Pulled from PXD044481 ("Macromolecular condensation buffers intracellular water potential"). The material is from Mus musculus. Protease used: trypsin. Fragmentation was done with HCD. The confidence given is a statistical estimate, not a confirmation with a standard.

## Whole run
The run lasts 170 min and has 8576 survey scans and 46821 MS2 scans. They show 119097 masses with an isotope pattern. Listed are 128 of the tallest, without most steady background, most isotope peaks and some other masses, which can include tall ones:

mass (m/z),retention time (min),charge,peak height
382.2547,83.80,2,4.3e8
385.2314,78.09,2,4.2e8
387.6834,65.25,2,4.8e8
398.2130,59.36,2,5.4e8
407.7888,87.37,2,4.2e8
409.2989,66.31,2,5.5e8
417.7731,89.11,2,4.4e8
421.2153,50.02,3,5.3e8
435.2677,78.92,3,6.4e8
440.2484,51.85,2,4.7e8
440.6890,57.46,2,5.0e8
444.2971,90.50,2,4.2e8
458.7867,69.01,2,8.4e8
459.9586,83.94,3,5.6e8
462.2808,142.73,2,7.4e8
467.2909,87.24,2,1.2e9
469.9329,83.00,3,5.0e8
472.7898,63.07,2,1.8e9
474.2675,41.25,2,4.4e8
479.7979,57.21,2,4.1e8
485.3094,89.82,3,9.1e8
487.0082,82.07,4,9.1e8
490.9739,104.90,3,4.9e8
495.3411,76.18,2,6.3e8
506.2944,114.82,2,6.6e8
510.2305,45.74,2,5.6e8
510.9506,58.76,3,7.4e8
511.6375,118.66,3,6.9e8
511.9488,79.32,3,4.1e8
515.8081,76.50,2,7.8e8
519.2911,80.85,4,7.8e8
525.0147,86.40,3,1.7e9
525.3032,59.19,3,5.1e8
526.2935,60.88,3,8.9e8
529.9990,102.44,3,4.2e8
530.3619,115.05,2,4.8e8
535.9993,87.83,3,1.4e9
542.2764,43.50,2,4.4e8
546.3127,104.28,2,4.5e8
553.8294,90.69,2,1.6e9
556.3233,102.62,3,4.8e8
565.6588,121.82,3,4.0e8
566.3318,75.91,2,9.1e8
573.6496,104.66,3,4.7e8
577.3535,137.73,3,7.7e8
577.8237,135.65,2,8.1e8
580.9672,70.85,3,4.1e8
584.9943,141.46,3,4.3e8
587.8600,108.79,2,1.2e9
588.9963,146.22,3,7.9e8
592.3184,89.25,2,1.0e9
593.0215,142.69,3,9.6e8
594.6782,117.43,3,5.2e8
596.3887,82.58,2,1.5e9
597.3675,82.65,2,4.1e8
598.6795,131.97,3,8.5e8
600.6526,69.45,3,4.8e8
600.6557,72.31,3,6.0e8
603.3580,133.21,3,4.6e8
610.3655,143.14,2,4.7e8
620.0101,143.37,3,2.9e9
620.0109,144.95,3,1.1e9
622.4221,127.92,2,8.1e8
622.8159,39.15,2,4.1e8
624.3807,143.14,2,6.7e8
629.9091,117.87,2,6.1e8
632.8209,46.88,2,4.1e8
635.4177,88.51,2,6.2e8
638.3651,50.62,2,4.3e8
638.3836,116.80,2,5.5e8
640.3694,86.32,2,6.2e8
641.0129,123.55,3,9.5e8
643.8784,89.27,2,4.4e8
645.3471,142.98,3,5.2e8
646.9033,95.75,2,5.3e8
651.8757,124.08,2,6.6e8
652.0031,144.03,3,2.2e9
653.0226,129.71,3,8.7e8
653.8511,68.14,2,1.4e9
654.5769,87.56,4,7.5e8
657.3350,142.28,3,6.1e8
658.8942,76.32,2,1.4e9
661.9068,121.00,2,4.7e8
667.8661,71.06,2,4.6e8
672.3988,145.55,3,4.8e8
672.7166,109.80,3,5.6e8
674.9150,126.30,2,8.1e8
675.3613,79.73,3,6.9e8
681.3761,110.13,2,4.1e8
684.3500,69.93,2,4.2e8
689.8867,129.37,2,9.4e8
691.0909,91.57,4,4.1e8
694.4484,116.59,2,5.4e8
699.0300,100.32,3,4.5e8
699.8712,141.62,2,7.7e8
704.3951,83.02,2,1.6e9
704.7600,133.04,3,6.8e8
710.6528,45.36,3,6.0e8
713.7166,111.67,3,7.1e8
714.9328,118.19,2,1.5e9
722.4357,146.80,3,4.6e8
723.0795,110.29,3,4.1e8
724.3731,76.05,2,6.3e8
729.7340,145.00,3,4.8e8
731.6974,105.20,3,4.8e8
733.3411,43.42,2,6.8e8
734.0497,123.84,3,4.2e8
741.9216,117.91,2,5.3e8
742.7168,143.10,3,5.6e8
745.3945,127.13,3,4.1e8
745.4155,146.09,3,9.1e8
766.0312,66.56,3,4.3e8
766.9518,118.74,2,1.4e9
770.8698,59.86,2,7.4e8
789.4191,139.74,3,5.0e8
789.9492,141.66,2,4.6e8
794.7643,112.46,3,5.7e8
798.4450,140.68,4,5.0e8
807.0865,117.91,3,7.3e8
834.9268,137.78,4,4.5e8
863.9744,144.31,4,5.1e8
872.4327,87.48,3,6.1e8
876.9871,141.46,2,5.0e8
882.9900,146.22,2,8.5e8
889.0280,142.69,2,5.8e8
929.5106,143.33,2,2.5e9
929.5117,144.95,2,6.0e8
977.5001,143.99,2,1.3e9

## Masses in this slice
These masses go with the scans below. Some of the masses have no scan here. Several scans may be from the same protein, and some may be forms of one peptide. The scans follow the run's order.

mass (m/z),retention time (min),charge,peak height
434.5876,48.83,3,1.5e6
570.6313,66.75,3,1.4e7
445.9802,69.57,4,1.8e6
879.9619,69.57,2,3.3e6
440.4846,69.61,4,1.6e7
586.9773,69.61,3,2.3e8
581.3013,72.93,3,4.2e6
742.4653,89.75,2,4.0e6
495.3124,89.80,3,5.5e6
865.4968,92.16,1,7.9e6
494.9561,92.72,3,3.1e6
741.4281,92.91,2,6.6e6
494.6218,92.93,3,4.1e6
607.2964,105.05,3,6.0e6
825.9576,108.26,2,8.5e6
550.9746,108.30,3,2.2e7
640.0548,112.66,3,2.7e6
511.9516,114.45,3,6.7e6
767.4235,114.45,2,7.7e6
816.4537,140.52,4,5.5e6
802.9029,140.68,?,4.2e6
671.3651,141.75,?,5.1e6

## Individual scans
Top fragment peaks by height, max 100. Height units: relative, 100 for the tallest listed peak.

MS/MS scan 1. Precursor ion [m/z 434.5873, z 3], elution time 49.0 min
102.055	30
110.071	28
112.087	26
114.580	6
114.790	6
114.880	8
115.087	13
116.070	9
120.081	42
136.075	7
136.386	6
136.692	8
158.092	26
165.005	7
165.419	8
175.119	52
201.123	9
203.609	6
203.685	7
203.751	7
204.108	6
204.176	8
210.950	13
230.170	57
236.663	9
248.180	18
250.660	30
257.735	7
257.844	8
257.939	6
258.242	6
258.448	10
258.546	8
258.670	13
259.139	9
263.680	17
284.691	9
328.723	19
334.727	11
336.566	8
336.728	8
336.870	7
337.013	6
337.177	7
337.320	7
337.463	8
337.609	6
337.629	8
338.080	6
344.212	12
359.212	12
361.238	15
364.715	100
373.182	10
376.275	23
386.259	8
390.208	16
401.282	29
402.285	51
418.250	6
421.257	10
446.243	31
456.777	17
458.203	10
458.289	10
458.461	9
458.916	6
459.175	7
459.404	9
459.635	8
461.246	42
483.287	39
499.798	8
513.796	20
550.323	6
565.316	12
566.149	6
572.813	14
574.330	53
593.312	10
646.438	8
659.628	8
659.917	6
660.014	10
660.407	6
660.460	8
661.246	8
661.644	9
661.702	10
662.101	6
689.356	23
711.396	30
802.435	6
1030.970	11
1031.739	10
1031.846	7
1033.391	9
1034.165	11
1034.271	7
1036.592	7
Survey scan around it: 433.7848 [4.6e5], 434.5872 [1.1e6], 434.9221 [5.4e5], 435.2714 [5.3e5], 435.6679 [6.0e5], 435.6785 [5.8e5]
Top hit: [+229.1629]-NRIDIANTR
Conf.: 99%
Runners-up: none
Peak labels: 175.119 -> y(1), 390.208 -> y(3), 461.246 -> y(4), 574.330 -> y(5), 689.356 -> y(6), 802.435 -> y(7), 344.212 -> b(1), 250.660 -> b(2)(2+), 364.715 -> b(4)(2+), 421.257 -> b(5)(2+), 456.777 -> b(6)(2+), 513.796 -> b(7)(2+), 158.092 -> y(1)-17, 259.139 -> y(2)-17, 373.182 -> y(3)-17, 483.287 -> b(2)-17, 711.396 -> b(4)-17, 112.087 -> imm R-17, 230.170 -> whole tag

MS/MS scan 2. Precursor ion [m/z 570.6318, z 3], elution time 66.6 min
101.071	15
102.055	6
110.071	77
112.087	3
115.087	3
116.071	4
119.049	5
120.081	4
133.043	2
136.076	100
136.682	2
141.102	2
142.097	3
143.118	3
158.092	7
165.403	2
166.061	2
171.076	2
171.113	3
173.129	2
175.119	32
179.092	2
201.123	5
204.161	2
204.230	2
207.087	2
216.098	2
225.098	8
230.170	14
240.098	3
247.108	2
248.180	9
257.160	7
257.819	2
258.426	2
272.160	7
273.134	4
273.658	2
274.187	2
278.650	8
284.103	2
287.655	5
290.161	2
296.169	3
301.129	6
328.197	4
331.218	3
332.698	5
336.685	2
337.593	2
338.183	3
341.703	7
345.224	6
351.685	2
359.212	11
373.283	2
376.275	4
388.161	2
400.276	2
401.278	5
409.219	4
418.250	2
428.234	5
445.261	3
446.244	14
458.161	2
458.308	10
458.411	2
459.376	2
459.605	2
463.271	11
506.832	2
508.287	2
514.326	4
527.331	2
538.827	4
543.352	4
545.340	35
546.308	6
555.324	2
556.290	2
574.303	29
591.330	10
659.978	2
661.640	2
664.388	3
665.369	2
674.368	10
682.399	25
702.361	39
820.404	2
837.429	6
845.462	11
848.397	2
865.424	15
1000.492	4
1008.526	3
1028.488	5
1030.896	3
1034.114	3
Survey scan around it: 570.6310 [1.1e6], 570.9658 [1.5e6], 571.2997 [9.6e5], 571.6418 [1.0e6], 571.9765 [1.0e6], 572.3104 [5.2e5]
Top hit: [+229.1629]-ESQQYYHSLAVR
Conf.: 99%
Runners-up: none
Peak labels: 175.119 -> y(1), 274.187 -> y(2), 345.224 -> y(3), 458.308 -> y(4), 545.340 -> y(5), 682.399 -> y(6), 341.703 -> y(6)(2+), 845.462 -> y(7), 1008.526 -> y(8), 359.212 -> b(1), 446.244 -> b(2), 574.303 -> b(3), 702.361 -> b(4), 865.424 -> b(5), 1028.488 -> b(6), 158.092 -> y(1)-17, 257.160 -> y(2)-17, 328.197 -> y(3)-17, 527.331 -> y(5)-18, 664.388 -> y(6)-18, 665.369 -> y(6)-17, 332.698 -> y(6)-18(2+), 428.234 -> b(2)-18, 556.290 -> b(3)-18, 848.397 -> b(5)-17, 331.218 -> a(1), 418.250 -> a(2), 546.308 -> a(3), 674.368 -> a(4), 837.429 -> a(5), 1000.492 -> a(6), 143.118 -> int. AV-28, 171.113 -> int. AV, 173.129 -> int. SL-28, 201.123 -> int. SL, 207.087 -> int. HS-18, 216.098 -> int. SQ, 225.098 -> int. HS, 272.160 -> int. SLA, 273.134 -> int. YH-28, 301.129 -> int. YH, 338.183 -> int. HSL, 388.161 -> int. YHS, 409.219 -> int. HSLA, 101.071 -> imm Q, 102.055 -> imm E, 110.071 -> imm H, 112.087 -> imm R-17, 136.076 -> imm Y, 230.170 -> whole tag

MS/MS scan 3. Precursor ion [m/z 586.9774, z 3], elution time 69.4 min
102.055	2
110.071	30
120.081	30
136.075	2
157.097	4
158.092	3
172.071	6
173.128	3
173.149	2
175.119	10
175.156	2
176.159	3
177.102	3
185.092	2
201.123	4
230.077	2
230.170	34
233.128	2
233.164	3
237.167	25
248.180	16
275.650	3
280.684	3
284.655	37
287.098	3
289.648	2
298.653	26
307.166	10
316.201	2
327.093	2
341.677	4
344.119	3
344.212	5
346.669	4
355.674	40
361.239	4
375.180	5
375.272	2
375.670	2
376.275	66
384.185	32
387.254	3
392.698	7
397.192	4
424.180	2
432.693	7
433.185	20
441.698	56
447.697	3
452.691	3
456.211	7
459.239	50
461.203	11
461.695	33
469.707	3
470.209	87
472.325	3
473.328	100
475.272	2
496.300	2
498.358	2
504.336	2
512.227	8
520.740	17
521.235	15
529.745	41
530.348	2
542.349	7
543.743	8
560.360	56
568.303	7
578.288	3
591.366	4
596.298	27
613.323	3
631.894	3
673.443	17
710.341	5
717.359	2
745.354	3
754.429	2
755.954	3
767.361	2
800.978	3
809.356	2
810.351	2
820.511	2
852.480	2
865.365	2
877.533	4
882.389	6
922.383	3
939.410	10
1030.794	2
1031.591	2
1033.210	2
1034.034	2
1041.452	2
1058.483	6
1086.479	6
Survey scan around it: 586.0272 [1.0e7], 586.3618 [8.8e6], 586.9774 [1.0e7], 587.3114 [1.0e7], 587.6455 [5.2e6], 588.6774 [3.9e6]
Top hit: [+229.1629]-NDHNGDGFISPK[+229.1629]
Conf.: 99%
Runners-up: none
Peak labels: 376.275 -> y(1), 473.328 -> y(2), 237.167 -> y(2)(2+), 560.360 -> y(3), 280.684 -> y(3)(2+), 673.443 -> y(4), 820.511 -> y(5), 877.533 -> y(6), 344.212 -> b(1), 459.239 -> b(2), 596.298 -> b(3), 298.653 -> b(3)(2+), 710.341 -> b(4), 355.674 -> b(4)(2+), 767.361 -> b(5), 384.185 -> b(5)(2+), 882.389 -> b(6), 441.698 -> b(6)(2+), 939.410 -> b(7), 470.209 -> b(7)(2+), 1086.479 -> b(8), 543.743 -> b(8)(2+), 542.349 -> y(3)-18, 578.288 -> b(3)-18, 289.648 -> b(3)-18(2+), 346.669 -> b(4)-18(2+), 375.180 -> b(5)-18(2+), 375.670 -> b(5)-17(2+), 865.365 -> b(6)-17, 432.693 -> b(6)-18(2+), 433.185 -> b(6)-17(2+), 922.383 -> b(7)-17, 461.203 -> b(7)-18(2+), 461.695 -> b(7)-17(2+), 568.303 -> a(3), 1058.483 -> a(8), 157.097 -> int. SP-28, 172.071 -> int. NG, 173.128 -> int. IS-28, 185.092 -> int. SP, 201.123 -> int. IS, 230.077 -> int. GDG, 287.098 -> int. NGD, 344.119 -> int. NGDG, 110.071 -> imm H, 120.081 -> imm F, 230.170 -> whole tag

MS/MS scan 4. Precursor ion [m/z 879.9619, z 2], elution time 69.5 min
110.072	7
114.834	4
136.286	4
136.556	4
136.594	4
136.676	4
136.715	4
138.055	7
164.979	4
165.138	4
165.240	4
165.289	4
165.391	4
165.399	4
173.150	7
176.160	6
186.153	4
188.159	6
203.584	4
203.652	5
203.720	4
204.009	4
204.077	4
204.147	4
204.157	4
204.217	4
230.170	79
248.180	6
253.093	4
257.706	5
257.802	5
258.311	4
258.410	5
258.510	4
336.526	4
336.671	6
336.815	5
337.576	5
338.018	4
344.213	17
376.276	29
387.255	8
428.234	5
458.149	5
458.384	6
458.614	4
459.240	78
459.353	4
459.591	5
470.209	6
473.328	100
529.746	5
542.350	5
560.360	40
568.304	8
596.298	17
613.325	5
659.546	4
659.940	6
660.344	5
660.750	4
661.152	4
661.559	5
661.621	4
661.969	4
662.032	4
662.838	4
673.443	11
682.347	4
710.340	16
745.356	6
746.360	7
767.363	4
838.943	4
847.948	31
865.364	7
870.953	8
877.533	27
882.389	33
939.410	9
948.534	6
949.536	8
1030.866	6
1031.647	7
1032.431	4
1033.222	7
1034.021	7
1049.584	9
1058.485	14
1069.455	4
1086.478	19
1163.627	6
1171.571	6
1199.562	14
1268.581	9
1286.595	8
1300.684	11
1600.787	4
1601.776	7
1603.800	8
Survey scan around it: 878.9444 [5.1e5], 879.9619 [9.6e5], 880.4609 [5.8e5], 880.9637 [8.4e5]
Same neutral mass as scan 3, at another charge and at about the same time. Shared peaks include scan 3's b(7), b(7)(2+), b(8), y(1), y(2), y(3), y(4) and y(6).
Top hit: [+229.1629]-NDHNGDGFISPK[+229.1629]
Conf.: 99%
Runners-up: none
Peak labels: 376.276 -> y(1), 473.328 -> y(2), 560.360 -> y(3), 673.443 -> y(4), 877.533 -> y(6), 1049.584 -> y(8), 1163.627 -> y(9), 1300.684 -> y(10), 344.213 -> b(1), 459.240 -> b(2), 596.298 -> b(3), 710.340 -> b(4), 767.363 -> b(5), 882.389 -> b(6), 939.410 -> b(7), 470.209 -> b(7)(2+), 1086.478 -> b(8), 1199.562 -> b(9), 1286.595 -> b(10), 542.350 -> y(3)-18, 865.364 -> b(6)-17, 1069.455 -> b(8)-17, 1268.581 -> b(10)-18, 568.304 -> a(3), 682.347 -> a(4), 1058.485 -> a(8), 1171.571 -> a(9), 870.953 -> precursor-18(2+), 253.093 -> int. DH, 110.072 -> imm H, 230.170 -> whole tag

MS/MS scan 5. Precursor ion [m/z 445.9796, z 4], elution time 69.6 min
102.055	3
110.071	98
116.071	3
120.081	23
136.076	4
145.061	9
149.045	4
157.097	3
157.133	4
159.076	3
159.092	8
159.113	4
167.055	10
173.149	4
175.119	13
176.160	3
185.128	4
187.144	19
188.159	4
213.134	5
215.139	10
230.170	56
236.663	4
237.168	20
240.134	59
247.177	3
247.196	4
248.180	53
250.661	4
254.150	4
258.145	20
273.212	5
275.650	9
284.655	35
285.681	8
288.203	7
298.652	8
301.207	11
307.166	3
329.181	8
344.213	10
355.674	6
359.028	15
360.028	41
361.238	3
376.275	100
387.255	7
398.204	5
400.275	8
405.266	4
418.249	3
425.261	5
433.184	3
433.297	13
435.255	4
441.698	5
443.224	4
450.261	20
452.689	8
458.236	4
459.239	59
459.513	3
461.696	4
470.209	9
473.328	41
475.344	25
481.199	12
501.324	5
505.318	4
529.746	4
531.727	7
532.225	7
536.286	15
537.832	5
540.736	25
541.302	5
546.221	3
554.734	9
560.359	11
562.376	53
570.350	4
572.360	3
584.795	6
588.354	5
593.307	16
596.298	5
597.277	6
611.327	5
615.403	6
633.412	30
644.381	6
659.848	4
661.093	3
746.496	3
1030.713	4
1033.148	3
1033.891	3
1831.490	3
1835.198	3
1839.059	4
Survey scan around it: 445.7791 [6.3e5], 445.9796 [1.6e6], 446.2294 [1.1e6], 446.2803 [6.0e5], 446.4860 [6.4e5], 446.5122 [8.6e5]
Relative to scan 3, the neutral mass is about 21.98 Da heavier. Shared peaks include scan 3's b(2), b(3), b(3)(2+), b(4)(2+), y(1), y(2), y(2)(2+) and y(3). Moved by the same mass, divided by the ion's charge: that scan's b(6)(2+) to 452.689, b(7)(2+) to 481.199, b(8)(2+) to 554.734.
Top hit: [+229.1629]-NDHNGDGFISPK[+229.1629] with a sodium ion in place of a proton (+21.982 Da); the site is not settled
Conf.: 90%
Runners-up: none
Peak labels: 376.275 -> y(1), 473.328 -> y(2), 237.168 -> y(2)(2+), 560.359 -> y(3), 536.286 -> y(8)(2+), 593.307 -> y(9)(2+), 344.213 -> b(1), 459.239 -> b(2), 596.298 -> b(3), 298.652 -> b(3)(2+), 355.674 -> b(4)(2+), 452.689 -> b(6)(2+), 481.199 -> b(7)(2+), 554.734 -> b(8)(2+), 584.795 -> y(9)-17(2+), 546.221 -> b(8)-17(2+), 110.071 -> imm H, 120.081 -> imm F, 230.170 -> whole tag

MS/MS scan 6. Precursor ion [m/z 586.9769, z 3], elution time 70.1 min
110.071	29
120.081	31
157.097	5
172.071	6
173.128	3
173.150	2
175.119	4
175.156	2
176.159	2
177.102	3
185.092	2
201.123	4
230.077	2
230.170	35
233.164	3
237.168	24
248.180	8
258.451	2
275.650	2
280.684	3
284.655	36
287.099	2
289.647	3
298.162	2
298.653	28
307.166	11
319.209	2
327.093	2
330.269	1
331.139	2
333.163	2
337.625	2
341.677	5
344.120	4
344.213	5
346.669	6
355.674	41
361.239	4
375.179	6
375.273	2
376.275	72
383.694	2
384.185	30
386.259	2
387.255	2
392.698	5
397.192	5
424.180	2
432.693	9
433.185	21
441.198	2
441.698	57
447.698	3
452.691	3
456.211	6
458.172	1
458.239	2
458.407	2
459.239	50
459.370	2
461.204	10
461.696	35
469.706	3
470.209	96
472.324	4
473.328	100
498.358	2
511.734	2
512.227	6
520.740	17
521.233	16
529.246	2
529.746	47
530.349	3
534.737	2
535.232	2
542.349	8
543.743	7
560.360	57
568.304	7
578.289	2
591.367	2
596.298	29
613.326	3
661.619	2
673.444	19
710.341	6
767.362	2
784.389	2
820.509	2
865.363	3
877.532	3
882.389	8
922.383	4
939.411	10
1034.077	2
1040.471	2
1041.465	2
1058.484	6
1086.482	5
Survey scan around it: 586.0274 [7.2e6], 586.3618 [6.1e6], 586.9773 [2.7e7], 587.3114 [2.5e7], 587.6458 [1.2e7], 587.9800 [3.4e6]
Same neutral mass as scan 4, at another charge. The peaks in common include that scan's b(7), b(7)(2+), b(8), y(1), y(2), y(3), y(4) and y(6).
Top hit: [+229.1629]-NDHNGDGFISPK[+229.1629]
Conf.: 99%
Runners-up: none
Peak labels: 376.275 -> y(1), 473.328 -> y(2), 237.168 -> y(2)(2+), 560.360 -> y(3), 280.684 -> y(3)(2+), 673.444 -> y(4), 820.509 -> y(5), 877.532 -> y(6), 344.213 -> b(1), 459.239 -> b(2), 596.298 -> b(3), 298.653 -> b(3)(2+), 710.341 -> b(4), 355.674 -> b(4)(2+), 767.362 -> b(5), 384.185 -> b(5)(2+), 882.389 -> b(6), 441.698 -> b(6)(2+), 939.411 -> b(7), 470.209 -> b(7)(2+), 1086.482 -> b(8), 543.743 -> b(8)(2+), 542.349 -> y(3)-18, 578.289 -> b(3)-18, 289.647 -> b(3)-18(2+), 346.669 -> b(4)-18(2+), 375.179 -> b(5)-18(2+), 865.363 -> b(6)-17, 432.693 -> b(6)-18(2+), 433.185 -> b(6)-17(2+), 922.383 -> b(7)-17, 461.204 -> b(7)-18(2+), 461.696 -> b(7)-17(2+), 534.737 -> b(8)-18(2+), 535.232 -> b(8)-17(2+), 568.304 -> a(3), 1058.484 -> a(8), 157.097 -> int. SP-28, 172.071 -> int. NG, 173.128 -> int. IS-28, 185.092 -> int. SP, 201.123 -> int. IS, 230.077 -> int. GDG, 287.099 -> int. NGD, 344.120 -> int. NGDG, 110.071 -> imm H, 120.081 -> imm F, 230.170 -> whole tag

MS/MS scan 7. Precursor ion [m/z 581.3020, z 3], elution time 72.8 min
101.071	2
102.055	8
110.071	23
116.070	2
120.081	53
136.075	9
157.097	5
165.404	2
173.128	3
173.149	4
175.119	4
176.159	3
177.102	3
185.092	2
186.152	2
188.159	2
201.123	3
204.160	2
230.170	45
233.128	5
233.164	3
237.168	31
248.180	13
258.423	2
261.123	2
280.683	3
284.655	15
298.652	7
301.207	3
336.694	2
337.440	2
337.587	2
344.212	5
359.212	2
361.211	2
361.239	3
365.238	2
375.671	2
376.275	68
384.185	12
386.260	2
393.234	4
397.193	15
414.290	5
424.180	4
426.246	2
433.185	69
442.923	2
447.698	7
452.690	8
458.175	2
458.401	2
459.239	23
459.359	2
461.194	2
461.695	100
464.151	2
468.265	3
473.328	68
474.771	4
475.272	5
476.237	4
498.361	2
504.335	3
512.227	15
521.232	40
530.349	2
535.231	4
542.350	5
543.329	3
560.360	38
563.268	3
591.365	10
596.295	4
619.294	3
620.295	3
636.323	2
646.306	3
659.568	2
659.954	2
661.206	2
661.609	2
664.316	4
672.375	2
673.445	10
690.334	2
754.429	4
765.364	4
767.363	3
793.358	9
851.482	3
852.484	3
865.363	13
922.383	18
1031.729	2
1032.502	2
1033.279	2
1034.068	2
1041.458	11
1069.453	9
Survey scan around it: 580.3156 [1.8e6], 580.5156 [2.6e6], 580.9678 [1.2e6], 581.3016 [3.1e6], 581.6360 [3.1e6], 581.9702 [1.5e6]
Top hit: unassigned

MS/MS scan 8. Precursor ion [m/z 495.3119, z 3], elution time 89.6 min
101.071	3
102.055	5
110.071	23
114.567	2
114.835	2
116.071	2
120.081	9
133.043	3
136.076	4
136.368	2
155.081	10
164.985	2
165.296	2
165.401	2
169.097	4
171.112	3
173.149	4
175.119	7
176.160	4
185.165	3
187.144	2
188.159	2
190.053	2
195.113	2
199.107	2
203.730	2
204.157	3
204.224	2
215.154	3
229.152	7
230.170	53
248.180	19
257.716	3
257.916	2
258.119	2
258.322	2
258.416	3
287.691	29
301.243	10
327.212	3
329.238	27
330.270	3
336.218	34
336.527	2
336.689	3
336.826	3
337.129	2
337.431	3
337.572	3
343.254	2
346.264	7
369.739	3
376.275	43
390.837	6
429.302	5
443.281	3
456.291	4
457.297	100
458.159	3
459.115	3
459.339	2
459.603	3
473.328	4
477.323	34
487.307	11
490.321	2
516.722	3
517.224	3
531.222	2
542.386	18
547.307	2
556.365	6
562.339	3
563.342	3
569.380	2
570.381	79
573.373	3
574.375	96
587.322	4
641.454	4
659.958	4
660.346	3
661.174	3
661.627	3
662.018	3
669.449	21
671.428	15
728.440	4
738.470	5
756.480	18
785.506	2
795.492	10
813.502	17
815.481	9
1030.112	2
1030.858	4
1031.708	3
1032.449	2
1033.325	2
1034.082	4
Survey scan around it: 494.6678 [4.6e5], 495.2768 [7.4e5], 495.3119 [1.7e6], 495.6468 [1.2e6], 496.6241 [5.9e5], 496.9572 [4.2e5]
Top hit: [+229.1629]-VQLVSGPPTK[+229.1629]
Conf.: 99%
Runners-up: none
Peak labels: 376.275 -> y(1), 477.323 -> y(2), 574.375 -> y(3), 287.691 -> y(3)(2+), 671.428 -> y(4), 336.218 -> y(4)(2+), 815.481 -> y(6), 329.238 -> b(1), 457.297 -> b(2), 570.381 -> b(3), 669.449 -> b(4), 756.480 -> b(5), 813.502 -> b(6), 556.365 -> y(3)-18, 327.212 -> y(4)-18(2+), 738.470 -> b(5)-18, 795.492 -> b(6)-18, 301.243 -> a(1), 429.302 -> a(2), 542.386 -> a(3), 641.454 -> a(4), 785.506 -> a(6), 155.081 -> int. GP, 171.112 -> int. PT-28, 195.113 -> int. PP, 199.107 -> int. PT, 101.071 -> imm Q, 230.170 -> whole tag

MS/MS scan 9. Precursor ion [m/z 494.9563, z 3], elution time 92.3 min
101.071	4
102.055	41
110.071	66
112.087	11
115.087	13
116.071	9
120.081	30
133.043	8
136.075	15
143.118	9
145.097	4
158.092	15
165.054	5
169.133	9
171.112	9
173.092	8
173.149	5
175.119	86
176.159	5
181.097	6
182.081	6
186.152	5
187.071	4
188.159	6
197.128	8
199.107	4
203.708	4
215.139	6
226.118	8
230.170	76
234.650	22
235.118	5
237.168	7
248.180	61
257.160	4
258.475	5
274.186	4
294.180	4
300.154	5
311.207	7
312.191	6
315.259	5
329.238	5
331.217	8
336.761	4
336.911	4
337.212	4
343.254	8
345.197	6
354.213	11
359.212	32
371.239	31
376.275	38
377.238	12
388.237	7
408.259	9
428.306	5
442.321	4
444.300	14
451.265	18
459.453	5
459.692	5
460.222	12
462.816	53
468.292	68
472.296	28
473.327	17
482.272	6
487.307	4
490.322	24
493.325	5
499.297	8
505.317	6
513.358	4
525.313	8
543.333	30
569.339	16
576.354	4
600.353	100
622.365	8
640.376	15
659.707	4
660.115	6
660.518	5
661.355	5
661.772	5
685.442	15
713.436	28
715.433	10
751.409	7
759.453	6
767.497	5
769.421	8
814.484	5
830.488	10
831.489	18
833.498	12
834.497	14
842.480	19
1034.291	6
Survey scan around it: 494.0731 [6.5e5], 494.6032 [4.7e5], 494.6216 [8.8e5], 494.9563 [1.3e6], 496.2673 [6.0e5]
Top hit: [+229.1629]-EIAGLEATPPVR with an M+1 precursor
Conf.: 99%
Runners-up: none
Peak labels: 175.119 -> y(1), 274.186 -> y(2), 371.239 -> y(3), 468.292 -> y(4), 234.650 -> y(4)(2+), 569.339 -> y(5), 640.376 -> y(6), 769.421 -> y(7), 359.212 -> b(1), 472.296 -> b(2), 543.333 -> b(3), 600.353 -> b(4), 713.436 -> b(5), 842.480 -> b(6), 158.092 -> y(1)-17, 257.160 -> y(2)-17, 354.213 -> y(3)-17, 451.265 -> y(4)-17, 622.365 -> y(6)-18, 751.409 -> y(7)-18, 331.217 -> a(1), 444.300 -> a(2), 685.442 -> a(5), 814.484 -> a(6), 294.180 -> int. PPV, 300.154 -> int. GLE, 102.055 -> imm E, 112.087 -> imm R-17, 230.170 -> whole tag

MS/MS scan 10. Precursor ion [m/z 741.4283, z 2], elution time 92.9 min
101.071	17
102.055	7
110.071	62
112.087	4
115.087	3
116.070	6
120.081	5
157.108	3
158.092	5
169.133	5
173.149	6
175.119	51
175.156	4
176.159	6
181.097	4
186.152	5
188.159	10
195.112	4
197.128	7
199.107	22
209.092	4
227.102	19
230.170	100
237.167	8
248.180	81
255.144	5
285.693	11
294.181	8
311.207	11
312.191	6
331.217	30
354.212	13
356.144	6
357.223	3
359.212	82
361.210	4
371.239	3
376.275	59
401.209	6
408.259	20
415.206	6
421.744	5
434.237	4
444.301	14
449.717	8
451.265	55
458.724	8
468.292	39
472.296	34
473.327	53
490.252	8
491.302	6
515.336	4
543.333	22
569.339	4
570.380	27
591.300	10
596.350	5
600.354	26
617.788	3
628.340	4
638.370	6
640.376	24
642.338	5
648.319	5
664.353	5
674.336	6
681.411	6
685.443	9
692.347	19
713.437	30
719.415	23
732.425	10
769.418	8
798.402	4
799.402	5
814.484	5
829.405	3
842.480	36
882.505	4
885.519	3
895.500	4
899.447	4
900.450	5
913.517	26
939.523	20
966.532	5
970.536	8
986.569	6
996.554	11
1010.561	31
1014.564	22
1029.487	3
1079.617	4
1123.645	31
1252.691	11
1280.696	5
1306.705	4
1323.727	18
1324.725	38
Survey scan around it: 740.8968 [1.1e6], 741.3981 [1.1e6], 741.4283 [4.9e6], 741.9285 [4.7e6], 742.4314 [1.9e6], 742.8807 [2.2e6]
Top hit: [+229.1629]-EIAGLEATPPVR
Conf.: 99%
Runners-up: none
Peak labels: 175.119 -> y(1), 371.239 -> y(3), 468.292 -> y(4), 569.339 -> y(5), 640.376 -> y(6), 769.418 -> y(7), 882.505 -> y(8), 939.523 -> y(9), 1010.561 -> y(10), 1123.645 -> y(11), 359.212 -> b(1), 472.296 -> b(2), 543.333 -> b(3), 600.354 -> b(4), 713.437 -> b(5), 842.480 -> b(6), 913.517 -> b(7), 1014.564 -> b(8), 157.108 -> y(1)-18, 158.092 -> y(1)-17, 354.212 -> y(3)-17, 451.265 -> y(4)-17, 895.500 -> b(7)-18, 996.554 -> b(8)-18, 331.217 -> a(1), 444.301 -> a(2), 515.336 -> a(3), 685.443 -> a(5), 814.484 -> a(6), 885.519 -> a(7), 986.569 -> a(8), 732.425 -> precursor-18(2+), 169.133 -> int. PV-28, 181.097 -> int. TP-18, 195.112 -> int. PP, 197.128 -> int. PV, 199.107 -> int. TP, 294.181 -> int. PPV, 102.055 -> imm E, 112.087 -> imm R-17, 230.170 -> whole tag

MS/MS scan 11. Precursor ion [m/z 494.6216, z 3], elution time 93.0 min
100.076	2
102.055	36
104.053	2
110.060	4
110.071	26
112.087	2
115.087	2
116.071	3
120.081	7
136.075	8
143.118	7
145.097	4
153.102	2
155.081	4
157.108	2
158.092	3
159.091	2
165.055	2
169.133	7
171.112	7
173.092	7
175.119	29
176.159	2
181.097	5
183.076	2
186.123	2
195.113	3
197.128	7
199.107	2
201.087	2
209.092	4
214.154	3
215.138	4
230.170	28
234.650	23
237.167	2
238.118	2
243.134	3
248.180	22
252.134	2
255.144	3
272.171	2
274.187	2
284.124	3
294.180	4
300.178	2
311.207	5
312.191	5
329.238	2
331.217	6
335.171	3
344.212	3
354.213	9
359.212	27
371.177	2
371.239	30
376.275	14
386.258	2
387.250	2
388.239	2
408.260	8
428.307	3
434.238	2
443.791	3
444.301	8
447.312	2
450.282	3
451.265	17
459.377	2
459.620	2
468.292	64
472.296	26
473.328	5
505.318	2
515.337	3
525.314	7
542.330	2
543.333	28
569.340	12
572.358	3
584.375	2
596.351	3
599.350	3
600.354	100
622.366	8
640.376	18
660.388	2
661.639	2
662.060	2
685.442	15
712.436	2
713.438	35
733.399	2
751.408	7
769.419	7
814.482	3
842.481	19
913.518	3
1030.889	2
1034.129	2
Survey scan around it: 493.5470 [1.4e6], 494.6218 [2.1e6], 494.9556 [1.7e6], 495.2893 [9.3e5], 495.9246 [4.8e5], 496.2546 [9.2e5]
The same neutral mass as scan 10, at another charge and at about the same time. Recurring here: scan 10's b(6), b(7), y(1), y(3), y(4), y(5), y(6) and y(7).
Top hit: [+229.1629]-EIAGLEATPPVR
Conf.: 99%
Runners-up: none
Peak labels: 175.119 -> y(1), 274.187 -> y(2), 371.239 -> y(3), 186.123 -> y(3)(2+), 468.292 -> y(4), 234.650 -> y(4)(2+), 569.340 -> y(5), 640.376 -> y(6), 769.419 -> y(7), 359.212 -> b(1), 472.296 -> b(2), 543.333 -> b(3), 600.354 -> b(4), 713.438 -> b(5), 842.481 -> b(6), 913.518 -> b(7), 157.108 -> y(1)-18, 158.092 -> y(1)-17, 354.213 -> y(3)-17, 450.282 -> y(4)-18, 451.265 -> y(4)-17, 622.366 -> y(6)-18, 751.408 -> y(7)-18, 331.217 -> a(1), 444.301 -> a(2), 515.337 -> a(3), 572.358 -> a(4), 685.442 -> a(5), 814.482 -> a(6), 143.118 -> int. GL-28, 145.097 -> int. AT-28, 155.081 -> int. AT-18, 169.133 -> int. PV-28, 171.112 -> int. GL, 173.092 -> int. AT, 181.097 -> int. TP-18, 183.076 -> int. EA-18, 195.113 -> int. PP, 197.128 -> int. PV, 199.107 -> int. TP, 201.087 -> int. EA, 215.138 -> int. LE-28, 243.134 -> int. LE, 294.180 -> int. PPV, 102.055 -> imm E, 112.087 -> imm R-17, 230.170 -> whole tag

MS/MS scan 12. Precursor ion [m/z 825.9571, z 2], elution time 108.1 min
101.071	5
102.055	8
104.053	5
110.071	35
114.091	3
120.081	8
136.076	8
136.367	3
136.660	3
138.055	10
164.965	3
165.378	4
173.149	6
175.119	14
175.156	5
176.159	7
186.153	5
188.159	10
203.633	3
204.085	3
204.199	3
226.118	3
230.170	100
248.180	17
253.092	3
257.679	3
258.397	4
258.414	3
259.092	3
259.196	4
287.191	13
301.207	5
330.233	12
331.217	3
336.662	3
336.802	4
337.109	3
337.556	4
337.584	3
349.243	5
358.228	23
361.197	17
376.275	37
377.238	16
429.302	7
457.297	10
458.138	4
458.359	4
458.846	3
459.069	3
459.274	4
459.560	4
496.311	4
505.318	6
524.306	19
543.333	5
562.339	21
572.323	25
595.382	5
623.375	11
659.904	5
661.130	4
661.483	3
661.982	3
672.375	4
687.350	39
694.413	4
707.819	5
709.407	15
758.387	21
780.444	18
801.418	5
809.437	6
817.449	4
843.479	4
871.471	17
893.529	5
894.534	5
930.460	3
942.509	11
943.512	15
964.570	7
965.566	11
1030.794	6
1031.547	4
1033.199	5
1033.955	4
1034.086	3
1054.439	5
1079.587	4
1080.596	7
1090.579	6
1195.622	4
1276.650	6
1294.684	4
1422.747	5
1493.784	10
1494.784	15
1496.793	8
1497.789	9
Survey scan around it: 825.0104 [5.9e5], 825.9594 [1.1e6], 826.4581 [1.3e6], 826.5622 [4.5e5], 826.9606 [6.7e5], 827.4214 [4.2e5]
Top hit: [+229.1629]-GAVDDAIAFGEK[+229.1629]
Conf.: 99%
Runners-up: none
Peak labels: 376.275 -> y(1), 505.318 -> y(2), 562.339 -> y(3), 709.407 -> y(4), 780.444 -> y(5), 893.529 -> y(6), 964.570 -> y(7), 1079.587 -> y(8), 287.191 -> b(1), 358.228 -> b(2), 457.297 -> b(3), 572.323 -> b(4), 687.350 -> b(5), 758.387 -> b(6), 871.471 -> b(7), 942.509 -> b(8), 1276.650 -> y(10)-17, 259.196 -> a(1), 330.233 -> a(2), 429.302 -> a(3), 843.479 -> a(7), 817.449 -> precursor-17(2+), 102.055 -> imm E, 120.081 -> imm F, 230.170 -> whole tag, 894.534 -> y(6)+i

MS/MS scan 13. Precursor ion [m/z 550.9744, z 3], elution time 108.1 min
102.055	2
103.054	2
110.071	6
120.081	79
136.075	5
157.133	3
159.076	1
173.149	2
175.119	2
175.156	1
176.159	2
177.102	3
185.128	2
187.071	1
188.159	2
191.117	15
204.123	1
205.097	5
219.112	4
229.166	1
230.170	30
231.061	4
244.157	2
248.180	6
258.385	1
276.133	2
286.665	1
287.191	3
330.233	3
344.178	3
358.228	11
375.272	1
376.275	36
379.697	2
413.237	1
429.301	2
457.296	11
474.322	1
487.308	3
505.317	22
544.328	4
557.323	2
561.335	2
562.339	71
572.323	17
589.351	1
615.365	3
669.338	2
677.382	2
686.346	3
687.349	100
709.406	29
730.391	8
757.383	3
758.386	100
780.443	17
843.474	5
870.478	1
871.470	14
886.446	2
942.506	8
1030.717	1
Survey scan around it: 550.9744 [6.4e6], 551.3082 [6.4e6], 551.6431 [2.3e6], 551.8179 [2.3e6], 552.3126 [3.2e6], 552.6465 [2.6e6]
The same neutral mass as scan 12, in a different charge state and at about the same time. Shared peaks include scan 12's b(6), b(7), b(8), y(1), y(2), y(3), y(4) and y(5).
Top hit: [+229.1629]-GAVDDAIAFGEK[+229.1629]
Conf.: 99%
Runners-up: none
Peak labels: 376.275 -> y(1), 505.317 -> y(2), 562.339 -> y(3), 709.406 -> y(4), 780.443 -> y(5), 287.191 -> b(1), 358.228 -> b(2), 457.296 -> b(3), 572.323 -> b(4), 687.349 -> b(5), 758.386 -> b(6), 871.470 -> b(7), 942.506 -> b(8), 487.308 -> y(2)-18, 244.157 -> y(2)-18(2+), 544.328 -> y(3)-18, 669.338 -> b(5)-18, 330.233 -> a(2), 429.301 -> a(3), 730.391 -> a(6), 843.474 -> a(7), 157.133 -> int. AI-28, 159.076 -> int. DA-28, 177.102 -> int. FG-28, 185.128 -> int. AI, 187.071 -> int. DA, 191.117 -> int. AF-28, 205.097 -> int. FG, 219.112 -> int. AF, 231.061 -> int. DD, 276.133 -> int. AFG, 102.055 -> imm E, 120.081 -> imm F, 230.170 -> whole tag

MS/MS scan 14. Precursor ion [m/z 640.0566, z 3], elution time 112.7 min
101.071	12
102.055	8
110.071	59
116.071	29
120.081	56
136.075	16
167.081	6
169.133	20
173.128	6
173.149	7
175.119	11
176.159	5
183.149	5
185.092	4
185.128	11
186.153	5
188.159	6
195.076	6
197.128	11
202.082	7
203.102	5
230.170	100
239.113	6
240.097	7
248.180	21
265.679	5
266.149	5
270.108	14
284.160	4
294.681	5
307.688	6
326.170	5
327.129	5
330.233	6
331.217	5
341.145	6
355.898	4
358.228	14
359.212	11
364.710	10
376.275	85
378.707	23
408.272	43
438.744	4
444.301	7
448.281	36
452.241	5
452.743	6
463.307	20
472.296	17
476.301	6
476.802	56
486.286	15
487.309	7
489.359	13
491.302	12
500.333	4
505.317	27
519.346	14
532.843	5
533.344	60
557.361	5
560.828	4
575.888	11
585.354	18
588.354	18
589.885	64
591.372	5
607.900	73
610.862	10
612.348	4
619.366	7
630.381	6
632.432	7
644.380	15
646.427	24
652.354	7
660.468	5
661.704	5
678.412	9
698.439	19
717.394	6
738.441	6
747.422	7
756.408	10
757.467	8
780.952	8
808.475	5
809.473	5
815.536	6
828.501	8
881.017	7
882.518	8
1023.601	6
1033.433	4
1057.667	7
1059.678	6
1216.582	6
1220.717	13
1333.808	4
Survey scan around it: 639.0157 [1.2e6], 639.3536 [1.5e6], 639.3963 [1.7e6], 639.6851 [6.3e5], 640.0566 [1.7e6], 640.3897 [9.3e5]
Top hit: [+229.1629]-QQVLPLDSIYRK[+229.1629]
Conf.: 98%
Runners-up: none
Peak labels: 376.275 -> y(1), 448.281 -> y(5)(2+), 1220.717 -> y(8), 610.862 -> y(8)(2+), 1333.808 -> y(9), 358.228 -> b(1), 486.286 -> b(2), 585.354 -> b(3), 698.439 -> b(4), 1023.601 -> b(7), 678.412 -> y(3)-17, 330.233 -> a(1), 557.361 -> a(3), 101.071 -> imm Q, 136.075 -> imm Y, 230.170 -> whole tag

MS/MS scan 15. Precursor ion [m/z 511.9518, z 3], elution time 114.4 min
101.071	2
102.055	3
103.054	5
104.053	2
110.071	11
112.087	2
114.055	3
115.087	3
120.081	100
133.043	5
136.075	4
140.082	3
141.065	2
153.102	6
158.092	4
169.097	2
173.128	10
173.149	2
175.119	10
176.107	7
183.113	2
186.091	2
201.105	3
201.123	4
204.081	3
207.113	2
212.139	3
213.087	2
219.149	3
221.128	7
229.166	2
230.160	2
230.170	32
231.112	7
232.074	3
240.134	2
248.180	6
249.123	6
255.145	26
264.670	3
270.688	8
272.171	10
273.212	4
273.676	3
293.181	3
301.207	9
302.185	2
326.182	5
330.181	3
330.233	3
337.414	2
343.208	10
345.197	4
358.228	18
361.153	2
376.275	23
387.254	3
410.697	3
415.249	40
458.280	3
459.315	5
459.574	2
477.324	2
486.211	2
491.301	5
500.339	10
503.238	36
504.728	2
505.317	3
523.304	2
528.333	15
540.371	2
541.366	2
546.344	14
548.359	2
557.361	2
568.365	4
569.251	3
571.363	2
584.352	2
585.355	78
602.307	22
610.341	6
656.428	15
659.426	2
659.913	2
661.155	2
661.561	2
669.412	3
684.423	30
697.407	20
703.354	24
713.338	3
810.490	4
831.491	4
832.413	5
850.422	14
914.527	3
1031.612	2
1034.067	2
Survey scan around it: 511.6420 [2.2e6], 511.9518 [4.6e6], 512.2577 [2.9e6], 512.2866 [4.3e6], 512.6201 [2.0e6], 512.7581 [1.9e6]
Top hit: [+229.1629]-ANLGVFTVC[+57.0215]APR
Conf.: 99%
Runners-up: none
Peak labels: 175.119 -> y(1), 272.171 -> y(2), 343.208 -> y(3), 503.238 -> y(4), 602.307 -> y(5), 703.354 -> y(6), 850.422 -> y(7), 301.207 -> b(1), 415.249 -> b(2), 528.333 -> b(3), 585.355 -> b(4), 684.423 -> b(5), 831.491 -> b(6), 1031.612 -> b(8), 158.092 -> y(1)-17, 255.145 -> y(2)-17, 326.182 -> y(3)-17, 486.211 -> y(4)-17, 832.413 -> y(7)-18, 914.527 -> b(7)-18, 273.212 -> a(1), 387.254 -> a(2), 500.339 -> a(3), 557.361 -> a(4), 656.428 -> a(5), 169.097 -> int. AP, 173.128 -> int. TV-28, 183.113 -> int. TV-18, 201.123 -> int. TV, 204.081 -> int. C[+57.0215]A-28, 221.128 -> int. FT-28, 231.112 -> int. FT-18, 232.074 -> int. C[+57.0215]A, 249.123 -> int. FT, 361.153 -> int. TVC[+57.0215], 112.087 -> imm R-17, 120.081 -> imm F, 133.043 -> imm C(cam), 230.170 -> whole tag

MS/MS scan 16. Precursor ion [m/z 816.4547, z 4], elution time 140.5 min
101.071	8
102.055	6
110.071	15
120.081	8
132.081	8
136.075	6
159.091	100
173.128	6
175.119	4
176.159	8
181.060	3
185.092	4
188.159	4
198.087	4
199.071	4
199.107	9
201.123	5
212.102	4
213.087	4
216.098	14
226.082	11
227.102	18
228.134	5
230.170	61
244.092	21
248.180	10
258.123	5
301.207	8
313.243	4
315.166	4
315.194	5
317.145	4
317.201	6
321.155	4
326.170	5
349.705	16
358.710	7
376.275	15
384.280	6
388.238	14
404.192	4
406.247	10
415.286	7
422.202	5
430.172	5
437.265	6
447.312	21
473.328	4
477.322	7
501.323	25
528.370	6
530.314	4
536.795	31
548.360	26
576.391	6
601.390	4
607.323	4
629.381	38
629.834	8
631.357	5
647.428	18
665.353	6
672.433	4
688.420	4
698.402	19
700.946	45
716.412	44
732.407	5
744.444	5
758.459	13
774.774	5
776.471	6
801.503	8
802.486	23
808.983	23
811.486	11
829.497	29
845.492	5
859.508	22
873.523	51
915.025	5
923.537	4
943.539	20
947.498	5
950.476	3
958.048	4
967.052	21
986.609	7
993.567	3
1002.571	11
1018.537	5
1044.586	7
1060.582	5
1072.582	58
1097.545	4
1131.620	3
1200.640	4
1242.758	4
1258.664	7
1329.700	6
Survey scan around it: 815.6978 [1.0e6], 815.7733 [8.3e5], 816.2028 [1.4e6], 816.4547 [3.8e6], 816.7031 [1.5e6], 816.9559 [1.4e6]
Top hit: no peptide assigned

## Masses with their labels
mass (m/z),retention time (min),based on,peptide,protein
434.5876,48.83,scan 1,[+229.1629]-NRIDIANTR,Snap23
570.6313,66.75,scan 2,[+229.1629]-ESQQYYHSLAVR,Peak1
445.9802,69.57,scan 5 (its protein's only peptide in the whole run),"[+229.1629]-NDHNGDGFISPK[+229.1629] plus a sodium ion in place of a proton (+21.982 Da), site not determined",Fkbp7 (rests on one peptide)
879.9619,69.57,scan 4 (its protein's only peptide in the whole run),[+229.1629]-NDHNGDGFISPK[+229.1629],Fkbp7 (rests on one peptide)
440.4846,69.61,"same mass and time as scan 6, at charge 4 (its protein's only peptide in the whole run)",[+229.1629]-NDHNGDGFISPK[+229.1629],Fkbp7 (rests on one peptide)
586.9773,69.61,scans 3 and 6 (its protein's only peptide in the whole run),[+229.1629]-NDHNGDGFISPK[+229.1629],Fkbp7 (rests on one peptide)
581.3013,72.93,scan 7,unlabelled,-
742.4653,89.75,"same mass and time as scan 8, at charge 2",[+229.1629]-VQLVSGPPTK[+229.1629],Smchd1
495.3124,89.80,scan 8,[+229.1629]-VQLVSGPPTK[+229.1629],Smchd1
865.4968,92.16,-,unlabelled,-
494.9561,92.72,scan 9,[+229.1629]-EIAGLEATPPVR with an M+1 precursor,Peak1
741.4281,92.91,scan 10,[+229.1629]-EIAGLEATPPVR,Peak1
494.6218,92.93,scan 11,[+229.1629]-EIAGLEATPPVR,Peak1
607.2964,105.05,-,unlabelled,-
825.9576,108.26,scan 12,[+229.1629]-GAVDDAIAFGEK[+229.1629],Peak1
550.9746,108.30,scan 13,[+229.1629]-GAVDDAIAFGEK[+229.1629],Peak1
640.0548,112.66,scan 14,[+229.1629]-QQVLPLDSIYRK[+229.1629],Smchd1
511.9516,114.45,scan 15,[+229.1629]-ANLGVFTVC[+57.0215]APR,Smchd1
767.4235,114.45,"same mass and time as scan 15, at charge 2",[+229.1629]-ANLGVFTVC[+57.0215]APR,Smchd1
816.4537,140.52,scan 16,unlabelled,-
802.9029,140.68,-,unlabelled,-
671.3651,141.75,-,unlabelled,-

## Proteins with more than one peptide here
- Scans 2, 9, 10, 11, 12 and 13: 3 peptides of Inactive tyrosine-protein kinase PEAK1 (Peak1, Q69Z38). These scans cover residues 156-167, 1118-1129 and 1356-1367 of its 1735 residues.
- Scans 8, 14 and 15: 3 peptides of Structural maintenance of chromosomes flexible hinge domain-containing protein 1 (Smchd1, Q6P5D8). These scans cover residues 1248-1257, 1326-1337 and 1772-1783 of its 2007 residues.